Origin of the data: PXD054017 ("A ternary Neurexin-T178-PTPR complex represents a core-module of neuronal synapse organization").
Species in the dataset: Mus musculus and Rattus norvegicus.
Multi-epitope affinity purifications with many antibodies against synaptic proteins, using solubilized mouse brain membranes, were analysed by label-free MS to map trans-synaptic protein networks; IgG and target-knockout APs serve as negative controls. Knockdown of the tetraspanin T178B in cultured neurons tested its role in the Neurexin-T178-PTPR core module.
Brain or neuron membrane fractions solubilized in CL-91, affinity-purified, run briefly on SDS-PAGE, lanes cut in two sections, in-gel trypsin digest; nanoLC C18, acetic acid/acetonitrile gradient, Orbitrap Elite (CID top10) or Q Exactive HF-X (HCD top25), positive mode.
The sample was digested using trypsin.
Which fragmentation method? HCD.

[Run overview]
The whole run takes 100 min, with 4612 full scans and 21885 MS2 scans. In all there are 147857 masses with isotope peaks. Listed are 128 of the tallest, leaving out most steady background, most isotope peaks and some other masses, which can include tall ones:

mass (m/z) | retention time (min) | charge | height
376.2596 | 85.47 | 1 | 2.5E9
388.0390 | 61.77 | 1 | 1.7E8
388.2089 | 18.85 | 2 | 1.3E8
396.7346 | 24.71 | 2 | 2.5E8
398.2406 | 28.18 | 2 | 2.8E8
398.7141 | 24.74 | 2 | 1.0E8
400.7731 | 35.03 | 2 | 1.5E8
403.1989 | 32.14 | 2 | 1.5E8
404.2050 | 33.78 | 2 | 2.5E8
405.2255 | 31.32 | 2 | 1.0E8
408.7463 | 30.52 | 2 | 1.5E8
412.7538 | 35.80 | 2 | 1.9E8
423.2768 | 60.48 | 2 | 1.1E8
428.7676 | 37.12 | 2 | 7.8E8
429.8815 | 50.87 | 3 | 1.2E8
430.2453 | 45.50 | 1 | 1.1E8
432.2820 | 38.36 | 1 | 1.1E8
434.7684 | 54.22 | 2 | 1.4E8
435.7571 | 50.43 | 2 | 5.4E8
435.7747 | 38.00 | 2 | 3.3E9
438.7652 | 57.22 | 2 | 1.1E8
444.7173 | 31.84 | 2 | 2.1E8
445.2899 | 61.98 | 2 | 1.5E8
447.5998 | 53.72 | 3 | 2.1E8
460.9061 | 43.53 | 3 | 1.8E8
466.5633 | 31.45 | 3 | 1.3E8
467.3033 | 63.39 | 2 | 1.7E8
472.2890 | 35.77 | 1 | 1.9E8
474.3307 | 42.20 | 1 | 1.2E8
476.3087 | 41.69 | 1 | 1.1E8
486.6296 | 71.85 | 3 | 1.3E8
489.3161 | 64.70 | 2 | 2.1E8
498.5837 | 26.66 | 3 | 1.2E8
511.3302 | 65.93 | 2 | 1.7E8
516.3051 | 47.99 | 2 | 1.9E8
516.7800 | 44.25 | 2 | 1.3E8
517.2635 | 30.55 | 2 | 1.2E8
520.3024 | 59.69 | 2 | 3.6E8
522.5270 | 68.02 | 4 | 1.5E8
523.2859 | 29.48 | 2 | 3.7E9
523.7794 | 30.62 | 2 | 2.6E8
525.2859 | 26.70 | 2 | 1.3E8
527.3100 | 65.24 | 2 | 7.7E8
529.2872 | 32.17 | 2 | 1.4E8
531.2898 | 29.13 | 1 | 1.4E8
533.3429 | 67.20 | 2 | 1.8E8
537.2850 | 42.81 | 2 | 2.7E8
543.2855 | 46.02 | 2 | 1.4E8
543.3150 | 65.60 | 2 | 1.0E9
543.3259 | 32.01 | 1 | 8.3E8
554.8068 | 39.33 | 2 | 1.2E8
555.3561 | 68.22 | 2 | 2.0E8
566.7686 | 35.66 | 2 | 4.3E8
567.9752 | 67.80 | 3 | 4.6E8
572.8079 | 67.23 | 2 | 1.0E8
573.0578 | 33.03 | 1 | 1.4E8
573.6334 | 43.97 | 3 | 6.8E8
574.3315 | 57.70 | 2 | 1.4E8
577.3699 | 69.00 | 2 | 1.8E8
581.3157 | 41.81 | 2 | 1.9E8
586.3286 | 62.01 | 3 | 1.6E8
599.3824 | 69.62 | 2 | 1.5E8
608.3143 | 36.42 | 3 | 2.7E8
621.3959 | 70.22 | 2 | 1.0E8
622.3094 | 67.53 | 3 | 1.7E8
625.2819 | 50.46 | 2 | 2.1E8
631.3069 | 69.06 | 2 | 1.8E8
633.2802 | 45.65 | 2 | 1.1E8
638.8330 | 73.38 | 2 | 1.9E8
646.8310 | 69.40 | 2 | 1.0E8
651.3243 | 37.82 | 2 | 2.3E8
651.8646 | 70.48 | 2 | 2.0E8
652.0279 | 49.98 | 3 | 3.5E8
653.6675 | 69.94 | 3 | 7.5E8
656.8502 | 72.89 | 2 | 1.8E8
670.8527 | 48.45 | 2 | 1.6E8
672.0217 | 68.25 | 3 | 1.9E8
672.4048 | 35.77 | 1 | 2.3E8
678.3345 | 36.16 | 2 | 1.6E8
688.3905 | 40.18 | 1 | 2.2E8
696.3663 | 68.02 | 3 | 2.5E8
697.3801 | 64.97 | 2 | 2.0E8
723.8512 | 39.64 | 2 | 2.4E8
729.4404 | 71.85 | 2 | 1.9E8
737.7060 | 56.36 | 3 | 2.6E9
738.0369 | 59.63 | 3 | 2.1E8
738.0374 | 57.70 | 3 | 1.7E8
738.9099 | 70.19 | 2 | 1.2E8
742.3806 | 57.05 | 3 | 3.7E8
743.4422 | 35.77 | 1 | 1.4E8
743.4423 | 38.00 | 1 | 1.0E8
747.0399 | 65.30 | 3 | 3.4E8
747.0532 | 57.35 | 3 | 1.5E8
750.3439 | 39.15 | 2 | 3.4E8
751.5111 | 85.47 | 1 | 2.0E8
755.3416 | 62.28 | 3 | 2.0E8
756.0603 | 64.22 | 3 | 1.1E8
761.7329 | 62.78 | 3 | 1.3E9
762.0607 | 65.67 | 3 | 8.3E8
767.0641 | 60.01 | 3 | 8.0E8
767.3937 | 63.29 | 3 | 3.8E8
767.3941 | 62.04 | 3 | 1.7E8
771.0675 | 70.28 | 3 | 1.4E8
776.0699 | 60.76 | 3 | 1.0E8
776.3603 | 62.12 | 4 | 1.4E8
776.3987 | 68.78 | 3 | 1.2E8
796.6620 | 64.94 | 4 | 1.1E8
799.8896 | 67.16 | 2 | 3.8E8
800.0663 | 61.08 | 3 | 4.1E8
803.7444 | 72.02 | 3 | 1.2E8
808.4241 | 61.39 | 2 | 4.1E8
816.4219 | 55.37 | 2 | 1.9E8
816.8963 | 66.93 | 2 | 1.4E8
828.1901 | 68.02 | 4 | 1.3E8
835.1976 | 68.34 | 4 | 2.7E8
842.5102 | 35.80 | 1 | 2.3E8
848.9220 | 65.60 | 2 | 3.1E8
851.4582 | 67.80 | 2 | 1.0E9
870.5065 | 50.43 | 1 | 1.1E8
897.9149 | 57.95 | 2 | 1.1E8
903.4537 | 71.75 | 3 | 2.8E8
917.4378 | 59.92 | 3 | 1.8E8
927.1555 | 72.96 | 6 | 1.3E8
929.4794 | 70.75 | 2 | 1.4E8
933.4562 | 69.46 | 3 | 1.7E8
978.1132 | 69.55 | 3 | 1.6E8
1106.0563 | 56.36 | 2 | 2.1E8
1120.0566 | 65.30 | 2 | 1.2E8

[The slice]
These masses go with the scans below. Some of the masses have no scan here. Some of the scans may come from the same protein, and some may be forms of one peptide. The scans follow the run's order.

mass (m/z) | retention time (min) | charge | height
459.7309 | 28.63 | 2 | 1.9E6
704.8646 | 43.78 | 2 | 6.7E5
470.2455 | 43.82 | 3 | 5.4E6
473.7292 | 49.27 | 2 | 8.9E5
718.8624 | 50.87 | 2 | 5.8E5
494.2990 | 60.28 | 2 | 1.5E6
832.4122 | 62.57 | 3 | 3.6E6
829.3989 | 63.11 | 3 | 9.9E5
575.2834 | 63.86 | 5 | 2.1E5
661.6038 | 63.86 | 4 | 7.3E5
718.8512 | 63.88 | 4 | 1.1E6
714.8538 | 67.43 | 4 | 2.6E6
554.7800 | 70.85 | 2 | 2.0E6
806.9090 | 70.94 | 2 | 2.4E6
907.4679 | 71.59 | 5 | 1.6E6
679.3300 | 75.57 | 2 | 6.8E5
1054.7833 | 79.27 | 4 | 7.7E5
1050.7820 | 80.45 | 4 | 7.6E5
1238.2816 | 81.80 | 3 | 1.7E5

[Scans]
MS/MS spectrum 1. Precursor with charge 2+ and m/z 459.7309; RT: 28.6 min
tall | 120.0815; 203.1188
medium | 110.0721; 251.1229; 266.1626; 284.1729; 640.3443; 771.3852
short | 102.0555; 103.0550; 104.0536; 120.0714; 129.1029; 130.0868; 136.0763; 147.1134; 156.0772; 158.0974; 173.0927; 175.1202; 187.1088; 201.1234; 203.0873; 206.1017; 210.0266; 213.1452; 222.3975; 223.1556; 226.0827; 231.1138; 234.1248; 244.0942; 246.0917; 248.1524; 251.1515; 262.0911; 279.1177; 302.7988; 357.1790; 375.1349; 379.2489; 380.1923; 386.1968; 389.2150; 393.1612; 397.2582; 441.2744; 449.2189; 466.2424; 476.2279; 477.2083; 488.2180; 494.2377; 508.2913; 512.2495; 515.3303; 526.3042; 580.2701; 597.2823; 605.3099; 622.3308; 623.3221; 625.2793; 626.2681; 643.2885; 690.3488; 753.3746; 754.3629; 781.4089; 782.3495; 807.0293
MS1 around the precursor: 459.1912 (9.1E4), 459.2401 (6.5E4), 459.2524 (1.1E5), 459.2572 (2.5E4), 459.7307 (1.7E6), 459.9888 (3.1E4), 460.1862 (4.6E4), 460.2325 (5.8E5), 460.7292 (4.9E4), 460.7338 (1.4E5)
Peptide matches:
1) FMNELHK 0.99
Fragment assignments:
ion	m/z
F immonium	120.0815
a2	251.1229
y5	640.3443
H immonium	110.0721
y2	284.1729
y6	771.3852
y2-18	266.1626
y1	147.1134
y1-18	129.1029
int(NELH)	494.2377
y3	397.2582
y1-17	130.0868
int(LH)	251.1515
y5-17	623.3221
M immonium	104.0536
int(NE)	244.0942
y4	526.3042
b2	279.1177
int(MNE)	375.1349
int(NEL)	357.1790
y5-18	622.3308
int(ELH)	380.1923
int(LH-28)	223.1556
int(MN)	246.0917
y6-18	753.3746
y6-17	754.3629
int(MNEL)	488.2180
y6^2	386.1968
y4-18	508.2913
E immonium	102.0555
y3-18	379.2489
b3	393.1612
int(NE-18)	226.0827

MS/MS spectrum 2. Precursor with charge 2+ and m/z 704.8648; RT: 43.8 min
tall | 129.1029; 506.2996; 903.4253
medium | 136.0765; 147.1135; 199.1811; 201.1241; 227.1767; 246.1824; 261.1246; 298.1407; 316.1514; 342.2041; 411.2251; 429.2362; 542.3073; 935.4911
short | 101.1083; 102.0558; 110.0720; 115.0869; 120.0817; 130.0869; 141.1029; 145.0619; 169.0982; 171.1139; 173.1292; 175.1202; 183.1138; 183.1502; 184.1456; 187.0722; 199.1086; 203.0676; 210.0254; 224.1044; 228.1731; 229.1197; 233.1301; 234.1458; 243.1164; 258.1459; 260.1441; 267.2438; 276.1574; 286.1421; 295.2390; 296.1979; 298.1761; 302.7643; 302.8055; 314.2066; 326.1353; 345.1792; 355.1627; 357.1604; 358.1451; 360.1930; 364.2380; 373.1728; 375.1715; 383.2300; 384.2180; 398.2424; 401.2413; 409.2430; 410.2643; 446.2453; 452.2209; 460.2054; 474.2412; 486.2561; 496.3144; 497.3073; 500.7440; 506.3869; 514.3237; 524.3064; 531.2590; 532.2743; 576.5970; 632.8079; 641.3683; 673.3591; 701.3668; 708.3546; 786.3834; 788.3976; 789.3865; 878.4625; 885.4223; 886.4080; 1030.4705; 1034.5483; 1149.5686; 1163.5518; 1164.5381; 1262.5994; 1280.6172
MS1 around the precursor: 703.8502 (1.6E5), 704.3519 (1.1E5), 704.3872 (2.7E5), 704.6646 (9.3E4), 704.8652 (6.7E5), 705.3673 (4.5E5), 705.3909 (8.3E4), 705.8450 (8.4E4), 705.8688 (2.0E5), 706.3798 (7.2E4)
Peptide matches:
1) KMDVGGLSDPYVK 0.99
Fragment assignments:
ion	m/z
y4	506.2996
y1-18	129.1029
b9	903.4253
y7^2	411.2251
int(LSD-18)	298.1407
y2	246.1824
y9	935.4911
int(LSD)	316.1514
y1	147.1135
int(PY)	261.1246
int(LS)	201.1241
Y immonium	136.0765
y11	1149.5686
y1-17	130.0869
int(PYV)	360.1930
y10	1034.5483
b3	375.1715
int(SD)	203.0676
int(GLSD)	373.1728
b4	474.2412
b11	1163.5518
int(LS-28)	173.1292
b9-18	885.4223
y12	1280.6172
y8	878.4625
y2-18	228.1731
int(LS-18)	183.1138
int(PY-28)	233.1301
b7	701.3668
int(GLS)	258.1459
y6	708.3546
int(GL)	171.1139
a4	446.2453
b2	260.1441
a1	101.1083
b3-18	357.1604
b12	1262.5994
b10^2	500.7440
b9-17	886.4080
b8	788.3976
y3	409.2430
b9^2	452.2209
b3-17	358.1451
b5	531.2590
b2-17	243.1164

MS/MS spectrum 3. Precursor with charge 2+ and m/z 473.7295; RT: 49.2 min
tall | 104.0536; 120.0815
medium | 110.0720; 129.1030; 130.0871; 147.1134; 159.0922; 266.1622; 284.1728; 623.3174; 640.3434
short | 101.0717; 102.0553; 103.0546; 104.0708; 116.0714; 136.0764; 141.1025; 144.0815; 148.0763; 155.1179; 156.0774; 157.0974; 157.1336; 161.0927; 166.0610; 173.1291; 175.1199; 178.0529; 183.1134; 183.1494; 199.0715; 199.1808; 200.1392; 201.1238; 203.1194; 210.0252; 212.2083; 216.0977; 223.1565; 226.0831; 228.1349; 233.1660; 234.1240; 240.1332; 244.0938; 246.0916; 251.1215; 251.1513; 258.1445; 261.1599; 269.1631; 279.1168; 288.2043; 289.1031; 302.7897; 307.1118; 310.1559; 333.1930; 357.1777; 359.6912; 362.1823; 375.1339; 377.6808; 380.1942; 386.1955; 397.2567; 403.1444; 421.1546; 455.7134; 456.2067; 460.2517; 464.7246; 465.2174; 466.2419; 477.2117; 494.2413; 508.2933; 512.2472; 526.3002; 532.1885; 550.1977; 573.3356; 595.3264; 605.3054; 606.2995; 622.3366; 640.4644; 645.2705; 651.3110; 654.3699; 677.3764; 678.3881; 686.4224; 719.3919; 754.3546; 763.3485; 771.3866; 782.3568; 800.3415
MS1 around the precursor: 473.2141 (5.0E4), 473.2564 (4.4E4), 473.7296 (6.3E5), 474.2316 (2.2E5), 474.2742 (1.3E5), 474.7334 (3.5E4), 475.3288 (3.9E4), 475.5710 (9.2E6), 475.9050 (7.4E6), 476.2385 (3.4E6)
Compared with scan 1, this peptide measures about 28.00 Da heavier. Recurring here: that scan's y1, y2, y3, y4, y5, y6 and y6^2. Moved by the same mass: that scan's b2 to 307.1118, b3 to 421.1546.
Peptide matches:
1) (fo)-FMNELHK 0.80
2) another sequence or form 0.20
Fragment assignments:
ion	m/z
M immonium	104.0536
F immonium	120.0815
y5	640.3434
H immonium	110.0720
y1-18	129.1030
y2	284.1728
y1	147.1134
y5-17	623.3174
y1-17	130.0871
y2-18	266.1622
int(LH)	251.1513
y3	397.2567
y4	526.3002
a1	148.0763
int(NE)	244.0938
b2-18	289.1031
b2	307.1118
y5-18	622.3366
y4-18	508.2933
precursor-18^2	464.7246
int(ELH)	380.1942
y6	771.3866
b4	550.1977
b3	421.1546
b4-18	532.1885
int(LH-28)	223.1565
int(NEL)	357.1777
y6^2	386.1955
y6-17^2	377.6808
int(NE-18)	226.0831
E immonium	102.0553
a2	279.1168
b3-18	403.1444
b5-18	645.2705
precursor-17^2	465.2174
int(MN)	246.0916
int(ELH-18)	362.1823
b6	800.3415
y6-17	754.3546
int(MNE)	375.1339
int(NE-28)	216.0977

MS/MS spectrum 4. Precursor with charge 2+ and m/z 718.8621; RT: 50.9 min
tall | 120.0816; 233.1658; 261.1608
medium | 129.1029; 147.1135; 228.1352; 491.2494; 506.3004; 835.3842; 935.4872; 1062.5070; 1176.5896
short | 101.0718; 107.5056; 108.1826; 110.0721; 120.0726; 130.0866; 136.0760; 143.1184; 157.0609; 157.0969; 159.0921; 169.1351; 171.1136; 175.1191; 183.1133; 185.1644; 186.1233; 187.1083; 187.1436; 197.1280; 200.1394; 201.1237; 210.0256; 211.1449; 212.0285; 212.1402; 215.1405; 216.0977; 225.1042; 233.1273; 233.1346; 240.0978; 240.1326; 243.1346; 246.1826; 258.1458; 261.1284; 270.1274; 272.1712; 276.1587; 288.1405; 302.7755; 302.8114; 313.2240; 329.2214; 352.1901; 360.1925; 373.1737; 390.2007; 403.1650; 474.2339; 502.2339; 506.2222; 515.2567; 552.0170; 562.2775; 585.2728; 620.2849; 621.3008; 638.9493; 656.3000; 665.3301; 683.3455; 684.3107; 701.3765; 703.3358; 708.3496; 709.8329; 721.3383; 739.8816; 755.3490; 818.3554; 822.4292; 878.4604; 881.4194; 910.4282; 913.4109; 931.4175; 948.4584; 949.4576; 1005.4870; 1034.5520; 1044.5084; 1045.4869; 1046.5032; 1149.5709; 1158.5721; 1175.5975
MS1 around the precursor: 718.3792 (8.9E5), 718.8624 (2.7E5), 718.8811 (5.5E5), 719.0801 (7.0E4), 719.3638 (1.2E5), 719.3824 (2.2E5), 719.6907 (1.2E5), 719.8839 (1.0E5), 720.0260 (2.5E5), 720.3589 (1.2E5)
Peptide matches:
1) (fo)-KMDVGGLSDPYVK 0.40
2) K(fo)MDVGGLSDPYVK 0.25
3) another sequence or form 0.35
Fragment assignments, assuming the first:
ion	m/z
y4	506.3004
a1	129.1029
y9	935.4872
int(GGL)	228.1352
y1	147.1135
b9	931.4175
Y immonium	136.0760
b3	403.1650
y1-17	130.0866
y2	246.1826
b2-18	270.1274
int(PYV)	360.1925
y11	1149.5709
y8	878.4604
y10	1034.5520
b4	502.2339
b9-18	913.4109
y6	708.3496
int(GLSD)	373.1737
int(GLS)	258.1458
b2	288.1405
b10-17^2	506.2222
int(GLS-18)	240.1326
b1	157.0969

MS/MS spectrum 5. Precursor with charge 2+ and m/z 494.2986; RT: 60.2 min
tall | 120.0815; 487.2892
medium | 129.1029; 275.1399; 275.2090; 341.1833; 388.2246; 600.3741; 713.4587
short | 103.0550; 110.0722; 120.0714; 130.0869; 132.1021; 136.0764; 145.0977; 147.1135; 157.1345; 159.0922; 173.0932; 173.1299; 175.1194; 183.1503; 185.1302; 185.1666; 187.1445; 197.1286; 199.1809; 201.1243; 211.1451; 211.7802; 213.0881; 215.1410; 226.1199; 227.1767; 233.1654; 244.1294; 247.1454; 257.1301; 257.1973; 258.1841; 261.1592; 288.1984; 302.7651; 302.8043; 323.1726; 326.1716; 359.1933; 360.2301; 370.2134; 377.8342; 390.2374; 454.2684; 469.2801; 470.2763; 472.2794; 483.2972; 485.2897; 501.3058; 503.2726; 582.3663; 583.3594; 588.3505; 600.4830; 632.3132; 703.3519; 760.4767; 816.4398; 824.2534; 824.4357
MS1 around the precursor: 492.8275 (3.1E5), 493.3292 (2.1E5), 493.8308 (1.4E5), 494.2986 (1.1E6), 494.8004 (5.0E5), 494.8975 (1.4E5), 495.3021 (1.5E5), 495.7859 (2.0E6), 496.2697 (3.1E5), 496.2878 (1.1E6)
Peptide matches:
1) (fo)-VFLLPDKK 0.85
2) another sequence or form 0.15
Fragment assignments:
ion	m/z
F immonium	120.0815
y4	487.2892
b2	275.1399
y2	275.2090
y5	600.3741
y1-18	129.1029
b3	388.2246
int(PDK)	341.1833
y6	713.4587
y1	147.1135
int(FL-28)	233.1654
int(LL-28)	199.1809
a3	360.2301
int(LPDK)	454.2684
y4-18	469.2801
int(PD)	213.0881
y2-18	257.1973
y1-17	130.0869
b2-18	257.1301
int(DK)	244.1294
int(FL)	261.1592
y3	390.2374
y5-18	582.3663
b3-18	370.2134
int(LP-28)	183.1503
a2	247.1454
int(LL)	227.1767
int(LPD)	326.1716
int(LP)	211.1451
precursor-18^2	485.2897
b4-18	483.2972
b4	501.3058
y2-17	258.1841

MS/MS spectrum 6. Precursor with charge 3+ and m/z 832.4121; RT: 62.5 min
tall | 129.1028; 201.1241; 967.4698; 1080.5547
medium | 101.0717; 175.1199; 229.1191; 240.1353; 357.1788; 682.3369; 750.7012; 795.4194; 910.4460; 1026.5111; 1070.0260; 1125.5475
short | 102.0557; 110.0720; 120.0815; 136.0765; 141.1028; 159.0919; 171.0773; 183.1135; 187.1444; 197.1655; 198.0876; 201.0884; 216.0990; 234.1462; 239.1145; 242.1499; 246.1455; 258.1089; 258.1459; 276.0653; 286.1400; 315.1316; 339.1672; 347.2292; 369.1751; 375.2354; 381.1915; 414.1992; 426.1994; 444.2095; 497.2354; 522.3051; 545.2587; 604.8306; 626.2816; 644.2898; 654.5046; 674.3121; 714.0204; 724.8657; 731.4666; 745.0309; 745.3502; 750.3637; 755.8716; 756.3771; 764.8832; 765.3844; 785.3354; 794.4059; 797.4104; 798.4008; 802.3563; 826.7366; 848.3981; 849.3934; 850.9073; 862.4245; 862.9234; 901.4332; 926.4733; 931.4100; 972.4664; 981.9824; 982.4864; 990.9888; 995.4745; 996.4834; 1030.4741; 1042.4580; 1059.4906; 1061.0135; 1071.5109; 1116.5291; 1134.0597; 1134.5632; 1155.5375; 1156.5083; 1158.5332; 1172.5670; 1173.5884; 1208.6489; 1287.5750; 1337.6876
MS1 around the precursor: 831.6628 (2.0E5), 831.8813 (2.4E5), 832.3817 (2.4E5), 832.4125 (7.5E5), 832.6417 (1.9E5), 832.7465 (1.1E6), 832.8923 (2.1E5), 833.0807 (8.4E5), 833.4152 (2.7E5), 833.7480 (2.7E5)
Peptide matches:
1) DLQSAEKEEQEKLGDIC(cam)FSLR 0.99
Fragment assignments:
ion	m/z
y8	967.4698
a2	201.1241
y9	1080.5547
y6	795.4194
y18^2	1070.0260
Q immonium	101.0717
b2	229.1191
y5	682.3369
y7	910.4460
b3	357.1788
int(EK-18)	240.1353
y17^2	1026.5111
y1	175.1199
y19-17^2	1125.5475
F immonium	120.0815
y10	1208.6489
y15^2	926.4733
precursor-17^3	826.7366
y16^2	990.9888
b13-17^2	756.3771
y19^2 isotope	1134.5632
b6	644.2898
y10^2	604.8306
b13^2 isotope	765.3844
y14^2 isotope	862.9234
y4	522.3051
b8	901.4332
b13^2	764.8832
b4	444.2095
E immonium	102.0557
b9	1030.4741
y14^2	862.4245
b11	1287.5750
b10	1158.5332
y11	1337.6876
y3	375.2354
b5-18	497.2354
y16-17^2	982.4864
int(QS)	216.0990
int(QS-18)	198.0876
b4-18	426.1994
int(LQ)	242.1499
b13-18^2	755.8716
y19^2	1134.0597
int(EQ)	258.1089
int(EK)	258.1459
b15^2	850.9073
int(LGD)	286.1400
b3-18	339.1672
y16-18^2	981.9824
b6-18	626.2816
int(AE)	201.0884
y12-17^2	724.8657

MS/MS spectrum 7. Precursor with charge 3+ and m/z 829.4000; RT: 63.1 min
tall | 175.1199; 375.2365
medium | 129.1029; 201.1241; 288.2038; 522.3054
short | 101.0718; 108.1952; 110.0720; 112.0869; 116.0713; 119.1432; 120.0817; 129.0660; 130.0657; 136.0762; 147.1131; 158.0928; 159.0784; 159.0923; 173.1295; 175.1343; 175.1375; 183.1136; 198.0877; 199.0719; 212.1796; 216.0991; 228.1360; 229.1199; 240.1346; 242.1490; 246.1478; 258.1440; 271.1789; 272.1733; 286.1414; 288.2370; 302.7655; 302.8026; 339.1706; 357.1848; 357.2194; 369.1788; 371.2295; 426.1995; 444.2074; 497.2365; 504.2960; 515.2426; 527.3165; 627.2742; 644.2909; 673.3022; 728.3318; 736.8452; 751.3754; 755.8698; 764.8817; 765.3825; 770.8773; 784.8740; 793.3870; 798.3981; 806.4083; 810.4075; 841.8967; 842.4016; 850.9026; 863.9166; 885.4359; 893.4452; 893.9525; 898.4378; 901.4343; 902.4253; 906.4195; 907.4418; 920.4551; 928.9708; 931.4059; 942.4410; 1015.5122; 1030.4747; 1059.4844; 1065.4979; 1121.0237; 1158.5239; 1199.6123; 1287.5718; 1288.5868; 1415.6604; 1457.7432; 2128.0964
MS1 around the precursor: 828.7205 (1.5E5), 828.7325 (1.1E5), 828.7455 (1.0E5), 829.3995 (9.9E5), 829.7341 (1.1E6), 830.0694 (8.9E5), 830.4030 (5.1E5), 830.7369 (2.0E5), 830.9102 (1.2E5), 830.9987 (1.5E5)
Against scan 6, this peptide measures about 9.04 Da lighter. Shared peaks include scan 6's b9, b10, b11, b13^2, b15^2, y1, y3 and y4. Shifted by that mass, divided by the ion's charge: that scan's y5 to 673.3022, y10 to 1199.6123, y18^2 to 1065.4979.
Peptide matches:
1) DLQSAEKEEQEKLGDIC(triox)FSLR 0.90
Fragment assignments:
ion	m/z
y3	375.2365
y1	175.1199
y4	522.3054
a2	201.1241
y2	288.2038
Q immonium	101.0718
b2	229.1199
b15^2	850.9026
y3-18	357.2194
F immonium	120.0817
b6	644.2909
b13^2 isotope	765.3825
b16^2	907.4418
int(EK-18)	240.1346
b13^2	764.8817
y5	673.3022
b11	1287.5718
y1-17	158.0928
b8	901.4343
b13-18^2	755.8698
b14^2	793.3870
b9	1030.4747
int(QS)	216.0991
b10	1158.5239
b4	444.2074
b16-18^2	898.4378
y4-18	504.2960
int(LGD)	286.1414
b5-18	497.2365
b15-17^2	842.4016
y18^2	1065.4979
b4-18	426.1995
int(LQ)	242.1490
b15-18^2	841.8967
int(QS-18)	198.0877
y10	1199.6123
int(EK)	258.1440
b12	1415.6604
b5	515.2426
int(EKL)	371.2295
y19-17^2	1121.0237
R-17 immonium	112.0869
b14-17^2	784.8740
b3-18	339.1706
int(SA)	159.0784
b6-17	627.2742
y2-17	271.1789

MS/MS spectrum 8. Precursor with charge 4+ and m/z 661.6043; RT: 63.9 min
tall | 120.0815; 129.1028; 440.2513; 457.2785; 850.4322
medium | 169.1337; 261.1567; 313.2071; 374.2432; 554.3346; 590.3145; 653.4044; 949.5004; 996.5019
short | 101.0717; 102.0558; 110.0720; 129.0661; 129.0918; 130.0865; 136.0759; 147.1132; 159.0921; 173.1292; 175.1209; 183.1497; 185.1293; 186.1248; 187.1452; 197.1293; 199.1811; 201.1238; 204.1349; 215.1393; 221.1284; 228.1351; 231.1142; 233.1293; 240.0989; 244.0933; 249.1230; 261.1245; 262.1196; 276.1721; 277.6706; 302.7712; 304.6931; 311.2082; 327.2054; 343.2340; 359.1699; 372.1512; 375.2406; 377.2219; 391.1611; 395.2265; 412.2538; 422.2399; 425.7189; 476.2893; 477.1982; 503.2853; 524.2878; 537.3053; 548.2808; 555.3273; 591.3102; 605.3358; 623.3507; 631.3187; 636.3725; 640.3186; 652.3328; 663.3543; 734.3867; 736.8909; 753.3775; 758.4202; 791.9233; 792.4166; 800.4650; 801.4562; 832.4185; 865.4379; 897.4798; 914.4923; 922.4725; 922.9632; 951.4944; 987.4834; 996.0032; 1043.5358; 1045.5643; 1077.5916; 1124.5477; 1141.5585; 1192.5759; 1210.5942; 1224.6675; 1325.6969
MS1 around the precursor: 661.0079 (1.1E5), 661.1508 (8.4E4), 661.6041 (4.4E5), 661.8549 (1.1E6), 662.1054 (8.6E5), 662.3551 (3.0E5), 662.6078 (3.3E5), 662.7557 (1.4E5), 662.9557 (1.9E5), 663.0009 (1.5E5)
Peptide matches:
1) KTLNPVFNEQFTFKVPYSELGGK 0.99
Fragment assignments:
ion	m/z
y8	850.4322
F immonium	120.0815
y1-18	129.1028
b4	457.2785
b4-17	440.2513
b6	653.4044
y9	949.5004
y3	261.1567
y6	590.3145
b5	554.3346
y4	374.2432
y17^2 isotope	996.5019
int(PV-28)	169.1337
y8^2	425.7189
int(FK)	276.1721
Y immonium	136.0759
int(FN)	262.1196
y1	147.1132
y17^2	996.0032
E immonium	102.0558
b7	800.4650
int(FKV)	375.2406
y13^2	736.8909
y7	753.3775
int(TFKV)	476.2893
y14-17^2	792.4166
b8	914.4923
y10	1077.5916
int(FT-28)	221.1284
y12^2	663.3543
y2	204.1349
int(TL-28)	187.1452
int(PYSE)	477.1982
y1-17	130.0865
Q immonium	101.0717
b5^2	277.6706
int(PV)	197.1293
int(NE)	244.0933
y17-17^2	987.4834
y12	1325.6969
int(FNE)	391.1611
int(PY-28)	233.1293
y11	1224.6675
b3	343.2340
y16^2	922.4725
int(TL)	215.1393
y5	503.2853
b5-17	537.3053
int(PY)	261.1245
int(FTFK)	524.2878
y8-18	832.4185
b6^2	327.2054
int(NEQ)	372.1512
int(FT)	249.1230
b9	1043.5358
b6-17	636.3725
int(LN)	228.1351
y14-18^2	791.9233
int(FT-18)	231.1142
b15^2	897.4798
y15^2	865.4379
y2-18	186.1248
int(TFK)	377.2219

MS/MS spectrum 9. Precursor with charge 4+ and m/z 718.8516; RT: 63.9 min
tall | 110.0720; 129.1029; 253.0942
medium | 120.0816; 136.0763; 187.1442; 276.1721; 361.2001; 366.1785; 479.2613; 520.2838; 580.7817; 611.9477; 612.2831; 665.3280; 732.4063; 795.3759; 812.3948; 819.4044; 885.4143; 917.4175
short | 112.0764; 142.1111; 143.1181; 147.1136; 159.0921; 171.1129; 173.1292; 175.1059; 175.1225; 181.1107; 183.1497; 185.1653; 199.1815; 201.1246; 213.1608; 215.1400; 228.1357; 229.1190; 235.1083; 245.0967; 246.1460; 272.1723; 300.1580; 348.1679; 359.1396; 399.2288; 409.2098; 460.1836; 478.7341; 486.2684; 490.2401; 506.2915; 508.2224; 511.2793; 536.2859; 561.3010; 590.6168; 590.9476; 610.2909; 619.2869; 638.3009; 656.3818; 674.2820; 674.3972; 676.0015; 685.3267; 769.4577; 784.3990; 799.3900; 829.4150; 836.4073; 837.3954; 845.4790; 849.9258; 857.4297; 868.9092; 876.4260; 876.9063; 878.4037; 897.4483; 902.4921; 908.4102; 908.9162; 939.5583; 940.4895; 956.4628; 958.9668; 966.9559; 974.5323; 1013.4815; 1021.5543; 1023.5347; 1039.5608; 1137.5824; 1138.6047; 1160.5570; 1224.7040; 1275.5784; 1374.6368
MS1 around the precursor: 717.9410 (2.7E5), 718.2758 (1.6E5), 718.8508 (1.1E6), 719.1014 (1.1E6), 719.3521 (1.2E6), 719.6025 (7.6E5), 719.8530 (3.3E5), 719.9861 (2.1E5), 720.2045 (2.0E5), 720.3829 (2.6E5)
Peptide matches:
1) HDIIGEFKVPM(ox)NTVDFGHVTEEWR 0.99
Fragment assignments:
ion	m/z
H immonium	110.0720
b2	253.0942
y6	819.4044
F immonium	120.0816
y15^2	917.4175
y15-64^2	885.4143
y2	361.2001
b7	812.3948
b6	665.3280
y15^3 isotope	612.2831
b3	366.1785
b9^2	520.2838
int(FK)	276.1721
y15^3	611.9477
b4	479.2613
y13^2	795.3759
y9^2	580.7817
b3-18	348.1679
b8	940.4895
y8	1013.4815
y10	1275.5784
y9	1160.5570
int(PM(ox))	245.0967
y7^2	478.7341
a7	784.3990
int(TV)	201.1246
b9-18^2	511.2793
y7	956.4628
y3	490.2401
int(PM(ox)NTVD)	674.2820
int(TV-28)	173.1292
y4	619.2869
b9-18	1021.5543
b9	1039.5608
y15-17^2	908.9162
b17^2	958.9668
b18^3	685.3267
W immonium	159.0921
int(IG-28)	143.1181
int(DI)	229.1190
y10^2	638.3009
y11	1374.6368
int(PM(ox)N)	359.1396
y16^2	966.9559
y15-18^2	908.4102
int(IG)	171.1129
int(IGE)	300.1580
b5	536.2859
y21^3	836.4073

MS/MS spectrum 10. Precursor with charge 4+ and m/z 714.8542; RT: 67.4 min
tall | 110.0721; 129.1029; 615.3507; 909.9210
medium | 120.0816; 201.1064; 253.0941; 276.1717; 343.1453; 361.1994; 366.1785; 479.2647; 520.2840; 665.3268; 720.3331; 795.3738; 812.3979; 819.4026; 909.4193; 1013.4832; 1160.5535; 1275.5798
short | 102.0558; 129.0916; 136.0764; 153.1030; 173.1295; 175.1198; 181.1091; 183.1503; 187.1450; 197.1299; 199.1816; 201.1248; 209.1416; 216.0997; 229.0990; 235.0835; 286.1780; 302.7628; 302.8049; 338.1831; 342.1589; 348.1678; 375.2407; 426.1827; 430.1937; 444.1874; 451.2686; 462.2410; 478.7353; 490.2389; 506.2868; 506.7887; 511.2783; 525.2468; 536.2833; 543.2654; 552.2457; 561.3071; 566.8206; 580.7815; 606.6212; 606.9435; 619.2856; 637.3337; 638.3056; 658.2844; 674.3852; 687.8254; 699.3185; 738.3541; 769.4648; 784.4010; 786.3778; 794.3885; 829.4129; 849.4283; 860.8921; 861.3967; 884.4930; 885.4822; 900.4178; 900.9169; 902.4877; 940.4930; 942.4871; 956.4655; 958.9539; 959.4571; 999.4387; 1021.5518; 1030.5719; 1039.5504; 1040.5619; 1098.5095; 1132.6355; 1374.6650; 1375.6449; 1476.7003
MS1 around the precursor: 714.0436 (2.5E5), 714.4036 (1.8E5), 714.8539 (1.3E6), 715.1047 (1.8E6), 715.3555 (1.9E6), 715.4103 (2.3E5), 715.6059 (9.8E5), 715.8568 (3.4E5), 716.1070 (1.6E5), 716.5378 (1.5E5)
Against scan 9, the neutral mass is about 15.99 Da lighter. Shared peaks include scan 9's y6, y7, y7^2, y8, y9, y9^2, y10 and y13^2. Shifted by that mass, divided by the ion's charge: that scan's y15^2 to 909.4193, y15^3 to 606.6212, y16^2 to 958.9539.
Peptide matches:
1) HDIIGEFKVPMNTVDFGHVTEEWR 0.99
Fragment assignments:
ion	m/z
H immonium	110.0721
y15^2 isotope	909.9210
b2	253.0941
y5	720.3331
b7	812.3979
b6	665.3268
y15^2	909.4193
y2	361.1994
y6	819.4026
b3	366.1785
F immonium	120.0816
y8	1013.4832
y10	1275.5798
int(FK)	276.1717
y9	1160.5535
y13^2	795.3738
b9^2	520.2840
b4	479.2647
int(PM-28)	201.1064
int(PMN)	343.1453
y7	956.4655
b3-18	348.1678
y1	175.1198
y14^2 isotope	861.3967
b8	940.4930
b9-18^2	511.2783
y9^2	580.7815
int(PMNTVD)	658.2844
a7	784.4010
y7^2	478.7353
y3	490.2389
int(PM)	229.0990
b5	536.2833
y4	619.2856
y14^2	860.8921
y15^3	606.6212
y12^2	738.3541
b9-18	1021.5518
y16^2 isotope	959.4571
int(TV-28)	173.1295
b9 isotope	1040.5619
b7-18	794.3885
int(TV)	201.1248
a6	637.3337
int(NT)	216.0997
b9	1039.5504
a3	338.1831
int(VP)	197.1299
int(FGH)	342.1589
y16^2	958.9539
a4	451.2686
int(FKV)	375.2407
int(NTVD)	430.1937
y11^2	687.8254
b2-18	235.0835
y15-18^2	900.4178
int(PMNTV)	543.2654
E immonium	102.0558
b8-17^2	462.2410

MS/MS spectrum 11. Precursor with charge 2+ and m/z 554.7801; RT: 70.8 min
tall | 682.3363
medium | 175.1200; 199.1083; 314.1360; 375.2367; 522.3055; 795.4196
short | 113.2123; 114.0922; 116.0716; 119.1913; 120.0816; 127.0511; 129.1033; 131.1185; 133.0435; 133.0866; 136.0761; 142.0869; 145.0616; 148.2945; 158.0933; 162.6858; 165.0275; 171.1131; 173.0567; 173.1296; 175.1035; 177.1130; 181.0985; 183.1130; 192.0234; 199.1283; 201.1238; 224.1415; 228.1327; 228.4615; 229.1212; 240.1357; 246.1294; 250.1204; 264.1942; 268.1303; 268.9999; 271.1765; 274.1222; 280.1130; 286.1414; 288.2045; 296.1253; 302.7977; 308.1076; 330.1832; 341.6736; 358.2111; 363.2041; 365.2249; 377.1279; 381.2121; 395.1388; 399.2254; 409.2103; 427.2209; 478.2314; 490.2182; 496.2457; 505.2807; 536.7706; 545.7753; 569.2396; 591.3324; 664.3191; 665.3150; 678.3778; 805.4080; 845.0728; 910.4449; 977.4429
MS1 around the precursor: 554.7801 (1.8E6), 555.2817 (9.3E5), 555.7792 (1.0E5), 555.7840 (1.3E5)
Compared with scan 6, this peptide measures about 1386.67 Da lighter. The peaks in common include that scan's y1, y3, y4, y5, y6 and y7.
Peptide matches:
1) (fo)-LGDIC(cam)FSLR 0.85
2) another sequence or form 0.15
Fragment assignments:
ion	m/z
y5	682.3363
y4	522.3055
b3	314.1360
b2	199.1083
y6	795.4196
y1	175.1200
y3	375.2367
b3-18	296.1253
int(SL)	201.1238
a3	286.1414
a1	114.0922
b1	142.0869
int(GD)	173.0567
y7	910.4449
y2	288.2045
b2-18	181.0985
y5-17	665.3150
int(C(cam)F-28)	280.1130
int(C(cam)FS)	395.1388
precursor-18^2	545.7753
b4	427.2209
a4	399.2254
C(cam) immonium	133.0435
F immonium	120.0816
int(C(cam)F)	308.1076
int(SL-28)	173.1296
y1-17	158.0933
y2-17	271.1765
int(GD-28)	145.0616
y4-17	505.2807
int(C(cam)FS-18)	377.1279
y3-17	358.2111
y5^2	341.6736
b4-18	409.2103
int(IC(cam))	274.1222
b5-18	569.2396
a2	171.1131
int(SL-18)	183.1130
int(DI)	229.1212
int(IC(cam)-28)	246.1294

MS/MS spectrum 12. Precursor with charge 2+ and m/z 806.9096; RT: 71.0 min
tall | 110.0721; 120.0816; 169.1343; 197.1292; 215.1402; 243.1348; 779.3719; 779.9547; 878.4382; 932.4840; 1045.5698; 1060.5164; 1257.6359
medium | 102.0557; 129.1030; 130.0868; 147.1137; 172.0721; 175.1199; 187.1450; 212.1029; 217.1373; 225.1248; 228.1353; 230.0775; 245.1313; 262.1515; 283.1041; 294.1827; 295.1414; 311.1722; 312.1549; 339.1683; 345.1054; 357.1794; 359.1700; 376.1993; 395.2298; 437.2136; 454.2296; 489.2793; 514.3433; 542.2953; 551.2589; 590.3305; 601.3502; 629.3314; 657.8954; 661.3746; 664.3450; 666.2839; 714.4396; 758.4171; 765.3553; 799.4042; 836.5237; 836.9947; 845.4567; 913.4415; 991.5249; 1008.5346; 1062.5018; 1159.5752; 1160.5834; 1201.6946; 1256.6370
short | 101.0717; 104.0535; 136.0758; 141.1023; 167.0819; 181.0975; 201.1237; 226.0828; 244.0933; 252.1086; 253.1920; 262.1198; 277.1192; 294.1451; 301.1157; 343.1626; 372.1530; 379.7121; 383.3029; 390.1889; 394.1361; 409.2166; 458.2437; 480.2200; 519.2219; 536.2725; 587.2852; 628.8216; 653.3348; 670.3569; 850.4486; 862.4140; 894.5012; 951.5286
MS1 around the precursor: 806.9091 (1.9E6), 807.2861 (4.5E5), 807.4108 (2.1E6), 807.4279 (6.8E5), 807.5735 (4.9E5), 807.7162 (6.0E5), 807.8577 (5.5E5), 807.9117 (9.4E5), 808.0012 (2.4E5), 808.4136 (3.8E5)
Peptide matches:
1) (fo)-TLNPVFNEQFTFK 0.65
2) T(fo)LNPVFNEQFTFK 0.10
3) another sequence or form 0.25
Fragment assignments, assuming the first:
ion	m/z
y8	1060.5164
F immonium	120.0816
y10 isotope	1257.6359
b2	243.1348
a2	215.1402
b3	357.1794
y10	1256.6370
y7	913.4415
y4	542.2953
b4	454.2296
y3	395.2298
b3-18	339.1683
y1	147.1137
b2-18	225.1248
a1	102.0557
y2	294.1827
y1-18	129.1030
y6	799.4042
y9 isotope	1160.5834
y9	1159.5752
int(NPV)	311.1722
y1-17	130.0868
y5	670.3569
Q immonium	101.0717
int(NEQ)	372.1530
int(PVFNE)	587.2852
int(FNEQ)	519.2219
y10^2	628.8216
int(NPVF)	458.2437
b5-17	536.2725
y5-17	653.3348

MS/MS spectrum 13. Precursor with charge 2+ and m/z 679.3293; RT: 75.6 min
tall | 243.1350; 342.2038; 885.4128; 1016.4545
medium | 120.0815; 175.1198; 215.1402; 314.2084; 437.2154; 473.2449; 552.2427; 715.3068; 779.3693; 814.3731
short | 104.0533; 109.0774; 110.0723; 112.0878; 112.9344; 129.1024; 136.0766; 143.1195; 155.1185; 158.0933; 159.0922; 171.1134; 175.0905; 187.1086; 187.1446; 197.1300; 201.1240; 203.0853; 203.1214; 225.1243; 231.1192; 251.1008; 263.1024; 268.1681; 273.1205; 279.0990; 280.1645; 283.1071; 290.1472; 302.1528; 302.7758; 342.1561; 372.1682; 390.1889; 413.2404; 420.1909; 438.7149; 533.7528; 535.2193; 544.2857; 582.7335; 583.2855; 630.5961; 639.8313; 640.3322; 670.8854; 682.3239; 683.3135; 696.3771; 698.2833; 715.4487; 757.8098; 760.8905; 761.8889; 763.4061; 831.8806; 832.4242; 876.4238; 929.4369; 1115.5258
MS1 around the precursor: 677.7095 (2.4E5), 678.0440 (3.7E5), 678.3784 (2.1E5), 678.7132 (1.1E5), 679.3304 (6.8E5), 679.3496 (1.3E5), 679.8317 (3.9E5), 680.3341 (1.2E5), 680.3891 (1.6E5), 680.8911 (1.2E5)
Peptide matches:
1) (fo)-TLVMAVYDFDR 0.90
Fragment assignments:
ion	m/z
b3	342.2038
y8	1016.4545
y7	885.4128
b2	243.1350
y5	715.3068
y3	437.2154
y1	175.1198
y6	814.3731
b4	473.2449
F immonium	120.0815
a3	314.2084
a2	215.1402
y4	552.2427
Y immonium	136.0766
b2-18	225.1243
b5	544.2857
int(VMA)	302.1528
int(MA)	203.0853
y2	290.1472
int(VM)	231.1192
int(VM-28)	203.1214
y3-17	420.1909
y5-17	698.2833
y9	1115.5258
y2-17	273.1205
int(DF)	263.1024
R-17 immonium	112.0878
int(YD)	279.0990
y1-17	158.0933
int(AV-28)	143.1195
y4-17	535.2193
M immonium	104.0533
int(MA-28)	175.0905
int(AV)	171.1134

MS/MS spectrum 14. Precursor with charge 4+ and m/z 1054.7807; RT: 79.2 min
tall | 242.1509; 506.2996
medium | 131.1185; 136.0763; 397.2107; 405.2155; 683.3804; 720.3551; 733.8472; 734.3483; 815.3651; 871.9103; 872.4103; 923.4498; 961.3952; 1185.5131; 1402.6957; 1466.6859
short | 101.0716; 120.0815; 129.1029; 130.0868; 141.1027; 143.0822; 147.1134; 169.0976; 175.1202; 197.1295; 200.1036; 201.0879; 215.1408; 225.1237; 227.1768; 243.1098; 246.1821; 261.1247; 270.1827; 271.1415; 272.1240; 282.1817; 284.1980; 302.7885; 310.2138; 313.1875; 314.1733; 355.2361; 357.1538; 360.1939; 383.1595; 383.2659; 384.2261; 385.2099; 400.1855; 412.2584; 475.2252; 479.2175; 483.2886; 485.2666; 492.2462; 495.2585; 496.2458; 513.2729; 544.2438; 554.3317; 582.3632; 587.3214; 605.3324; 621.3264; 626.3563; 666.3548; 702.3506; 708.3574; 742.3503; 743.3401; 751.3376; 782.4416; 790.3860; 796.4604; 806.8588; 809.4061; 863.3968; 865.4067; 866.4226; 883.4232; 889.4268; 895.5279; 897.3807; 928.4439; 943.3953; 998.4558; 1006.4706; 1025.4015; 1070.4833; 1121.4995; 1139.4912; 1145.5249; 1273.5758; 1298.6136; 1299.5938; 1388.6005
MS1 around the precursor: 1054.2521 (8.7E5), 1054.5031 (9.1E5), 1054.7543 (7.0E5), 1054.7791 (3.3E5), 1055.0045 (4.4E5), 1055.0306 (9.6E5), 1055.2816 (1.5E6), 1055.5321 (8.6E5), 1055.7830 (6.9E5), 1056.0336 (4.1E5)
Peptide matches:
1) LQYSLDYDFQNNQLLVGIIQAAELPALDM(ox)GGTSDPYVK 0.99
Fragment assignments:
ion	m/z
y4	506.2996
b2	242.1509
y14	1466.6859
y14^2 isotope	734.3483
y14^2	733.8472
y9	923.4498
int(PALD)	397.2107
Y immonium	136.0763
y14-64	1402.6957
b3	405.2155
b6	720.3551
y11	1185.5131
y8	866.4226
int(PA)	169.0976
b2-17	225.1237
int(QAAE)	400.1855
y10	1070.4833
int(IQA)	313.1875
b8	998.4558
y2	246.1821
y1	147.1134
int(PY)	261.1247
F immonium	120.0815
int(LVG)	270.1827
int(AAE)	272.1240
b5	605.3324
int(QNN)	357.1538
b7	883.4232
int(YSLD)	479.2175
int(PYV)	360.1939
int(QA)	200.1036
y15^2	790.3860
Q immonium	101.0716
b5-18	587.3214
b4-17	475.2252
y6	708.3574
int(QAA)	271.1415
int(AAEL)	385.2099
int(LLVG)	383.2659
y1-17	130.0868
y5	621.3264
y7	809.4061
int(AE)	201.0879
int(LPA)	282.1817
b6-18	702.3506
b4	492.2462
int(GII)	284.1980
int(AA)	143.0822
b9	1145.5249
int(IQAA)	384.2261
y1-18	129.1029
int(AEL)	314.1733
int(QLL)	355.2361
b10	1273.5758
int(PA-28)	141.1027
int(QN)	243.1098
b7-18	865.4067
int(GIIQ)	412.2584
int(PALDM(ox))	544.2438
int(LL)	227.1768

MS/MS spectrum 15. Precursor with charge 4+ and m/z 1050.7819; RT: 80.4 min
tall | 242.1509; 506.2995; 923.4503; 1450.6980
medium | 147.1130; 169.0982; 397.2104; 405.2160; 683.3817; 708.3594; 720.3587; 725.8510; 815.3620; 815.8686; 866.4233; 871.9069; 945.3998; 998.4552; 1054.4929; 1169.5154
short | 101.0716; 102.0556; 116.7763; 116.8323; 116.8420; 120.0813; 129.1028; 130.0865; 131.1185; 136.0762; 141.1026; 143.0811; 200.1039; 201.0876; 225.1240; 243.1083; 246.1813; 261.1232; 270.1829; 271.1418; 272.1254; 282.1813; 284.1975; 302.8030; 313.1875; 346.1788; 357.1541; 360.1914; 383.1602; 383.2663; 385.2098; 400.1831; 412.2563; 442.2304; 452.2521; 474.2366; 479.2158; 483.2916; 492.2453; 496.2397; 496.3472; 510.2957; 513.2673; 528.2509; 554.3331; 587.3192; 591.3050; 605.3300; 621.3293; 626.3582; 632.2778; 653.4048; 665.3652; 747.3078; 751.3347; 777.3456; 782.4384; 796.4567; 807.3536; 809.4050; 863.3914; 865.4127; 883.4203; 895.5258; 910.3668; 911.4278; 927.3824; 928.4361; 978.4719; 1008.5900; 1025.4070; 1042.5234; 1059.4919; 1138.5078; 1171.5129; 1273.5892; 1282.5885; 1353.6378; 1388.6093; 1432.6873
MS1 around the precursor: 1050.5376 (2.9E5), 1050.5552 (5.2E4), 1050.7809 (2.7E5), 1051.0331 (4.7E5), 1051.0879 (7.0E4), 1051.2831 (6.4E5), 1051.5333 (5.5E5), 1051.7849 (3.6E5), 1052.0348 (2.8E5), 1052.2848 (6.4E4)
Compared with scan 14, the neutral mass is about 16.00 Da lighter. Recurring here: scan 14's y1, y2, y4, y5, y6, y7, y8 and y9. Moved by the same mass, divided by the ion's charge: scan 14's y10 to 1054.4929, y11 to 1169.5154, y14 to 1450.6980, y14^2 to 725.8510.
Peptide matches:
1) LQYSLDYDFQNNQLLVGIIQAAELPALDMGGTSDPYVK 0.99
Fragment assignments:
ion	m/z
y4	506.2995
b2	242.1509
y9	923.4503
y14	1450.6980
int(PALD)	397.2104
y8	866.4233
y10	1054.4929
y11	1169.5154
y14^2	725.8510
int(PA)	169.0982
b3	405.2160
b8	998.4552
b6	720.3587
y6	708.3594
y1	147.1130
y2	246.1813
y5	621.3293
int(PY)	261.1232
int(PYV)	360.1914
int(LPA)	282.1813
int(AAE)	272.1254
y1-17	130.0865
int(PA-28)	141.1026
Y immonium	136.0762
b2-17	225.1240
b7	883.4203
int(IQA)	313.1875
F immonium	120.0813
int(LVG)	270.1829
int(LLVG)	383.2663
int(YSLD)	479.2158
b5-18	587.3192
int(QAAE)	400.1831
Q immonium	101.0716
int(GII)	284.1975
y7	809.4050
b4-18	474.2366
int(AAEL)	385.2098
int(AE)	201.0876
int(QNN)	357.1541
int(QN)	243.1083
b7-18	865.4127
y14-18	1432.6873
b5	605.3300
int(PALDM)	528.2509
int(QA)	200.1039
y1-18	129.1028
b4	492.2453
b10	1273.5892
y12	1282.5885
int(GIIQ)	412.2563
E immonium	102.0556
y13	1353.6378
int(QAA)	271.1418
int(AA)	143.0811

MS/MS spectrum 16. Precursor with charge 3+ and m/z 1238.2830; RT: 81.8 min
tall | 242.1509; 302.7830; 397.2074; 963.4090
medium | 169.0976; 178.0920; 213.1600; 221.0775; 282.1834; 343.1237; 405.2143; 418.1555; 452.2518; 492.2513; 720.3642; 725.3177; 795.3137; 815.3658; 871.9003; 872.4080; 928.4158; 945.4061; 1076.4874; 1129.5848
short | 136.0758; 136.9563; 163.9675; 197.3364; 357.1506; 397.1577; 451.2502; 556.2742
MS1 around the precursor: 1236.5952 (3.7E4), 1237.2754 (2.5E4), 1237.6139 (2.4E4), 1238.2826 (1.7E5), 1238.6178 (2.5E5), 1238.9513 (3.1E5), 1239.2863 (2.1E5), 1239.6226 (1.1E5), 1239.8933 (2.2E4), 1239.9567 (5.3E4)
Relative to scan 15, this peptide measures about 487.27 Da lighter. The peaks in common include scan 15's b2, b3, b4 and b6. Moved by the same mass: that scan's y12 to 795.3137 (y8 here), y14 to 963.4090 (y10 here).
Peptide matches:
1) LQYSLDYDFQNNQLLVGIIQAAELPALDMGGTSD 0.60
2) another sequence or form 0.40
Fragment assignments:
ion	m/z
y10	963.4090
b2	242.1509
int(PALD)	397.2074
y2	221.0775
y10-18	945.4061
b6	720.3642
y11	1076.4874
y5-18	418.1555
y8	795.3137
int(LPA)	282.1834
int(PA)	169.0976
b4	492.2513
b3	405.2143
int(LV)	213.1600
Y immonium	136.0758
int(QNN)	357.1506

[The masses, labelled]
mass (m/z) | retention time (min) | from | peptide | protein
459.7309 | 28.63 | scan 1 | FMNELHK | Syt1
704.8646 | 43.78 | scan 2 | KMDVGGLSDPYVK | Syt1 (or a close relative)
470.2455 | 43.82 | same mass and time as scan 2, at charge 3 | KMDVGGLSDPYVK | Syt1 (or a close relative)
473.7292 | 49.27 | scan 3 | (fo)-FMNELHK (uncertain) | Syt1, if the peptide is right
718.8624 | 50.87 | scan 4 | (fo)-KMDVGGLSDPYVK (only a guess) | Syt1 (or a close relative), if the peptide is right
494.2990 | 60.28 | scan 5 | (fo)-VFLLPDKK | Syt1 (or a close relative)
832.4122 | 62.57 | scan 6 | DLQSAEKEEQEKLGDIC(cam)FSLR | Syt1
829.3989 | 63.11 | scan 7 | DLQSAEKEEQEKLGDIC(triox)FSLR | Syt1
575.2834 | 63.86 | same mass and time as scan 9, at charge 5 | HDIIGEFKVPM(ox)NTVDFGHVTEEWR | Syt1
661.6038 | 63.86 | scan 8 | KTLNPVFNEQFTFKVPYSELGGK | Syt1
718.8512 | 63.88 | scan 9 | HDIIGEFKVPM(ox)NTVDFGHVTEEWR | Syt1
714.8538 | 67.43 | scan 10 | HDIIGEFKVPMNTVDFGHVTEEWR | Syt1
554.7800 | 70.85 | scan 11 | (fo)-LGDIC(cam)FSLR | Syt1 (or a close relative)
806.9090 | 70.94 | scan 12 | (fo)-TLNPVFNEQFTFK (uncertain) | Syt1, if the peptide is right
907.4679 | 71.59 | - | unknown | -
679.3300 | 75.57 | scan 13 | (fo)-TLVMAVYDFDR | Syt1
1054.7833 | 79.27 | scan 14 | LQYSLDYDFQNNQLLVGIIQAAELPALDM(ox)GGTSDPYVK | Syt1
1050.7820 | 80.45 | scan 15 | LQYSLDYDFQNNQLLVGIIQAAELPALDMGGTSDPYVK | Syt1
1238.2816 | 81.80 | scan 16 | LQYSLDYDFQNNQLLVGIIQAAELPALDMGGTSD (uncertain) | Syt1, if the peptide is right

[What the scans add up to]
- Scans 1, 2, 5, 6, 7, 8, 9, 10, 11, 13, 14 and 15: 9 peptides of Synaptotagmin-1 (Syt1, P46096, Mus musculus). These scans cover residues 46-52, 145-190, 200-233, 237-281 and 301-313 of its 421 residues. 3 of the peptides could also come from a close relative. Scans 3, 4, 12 and 16 may belong here too.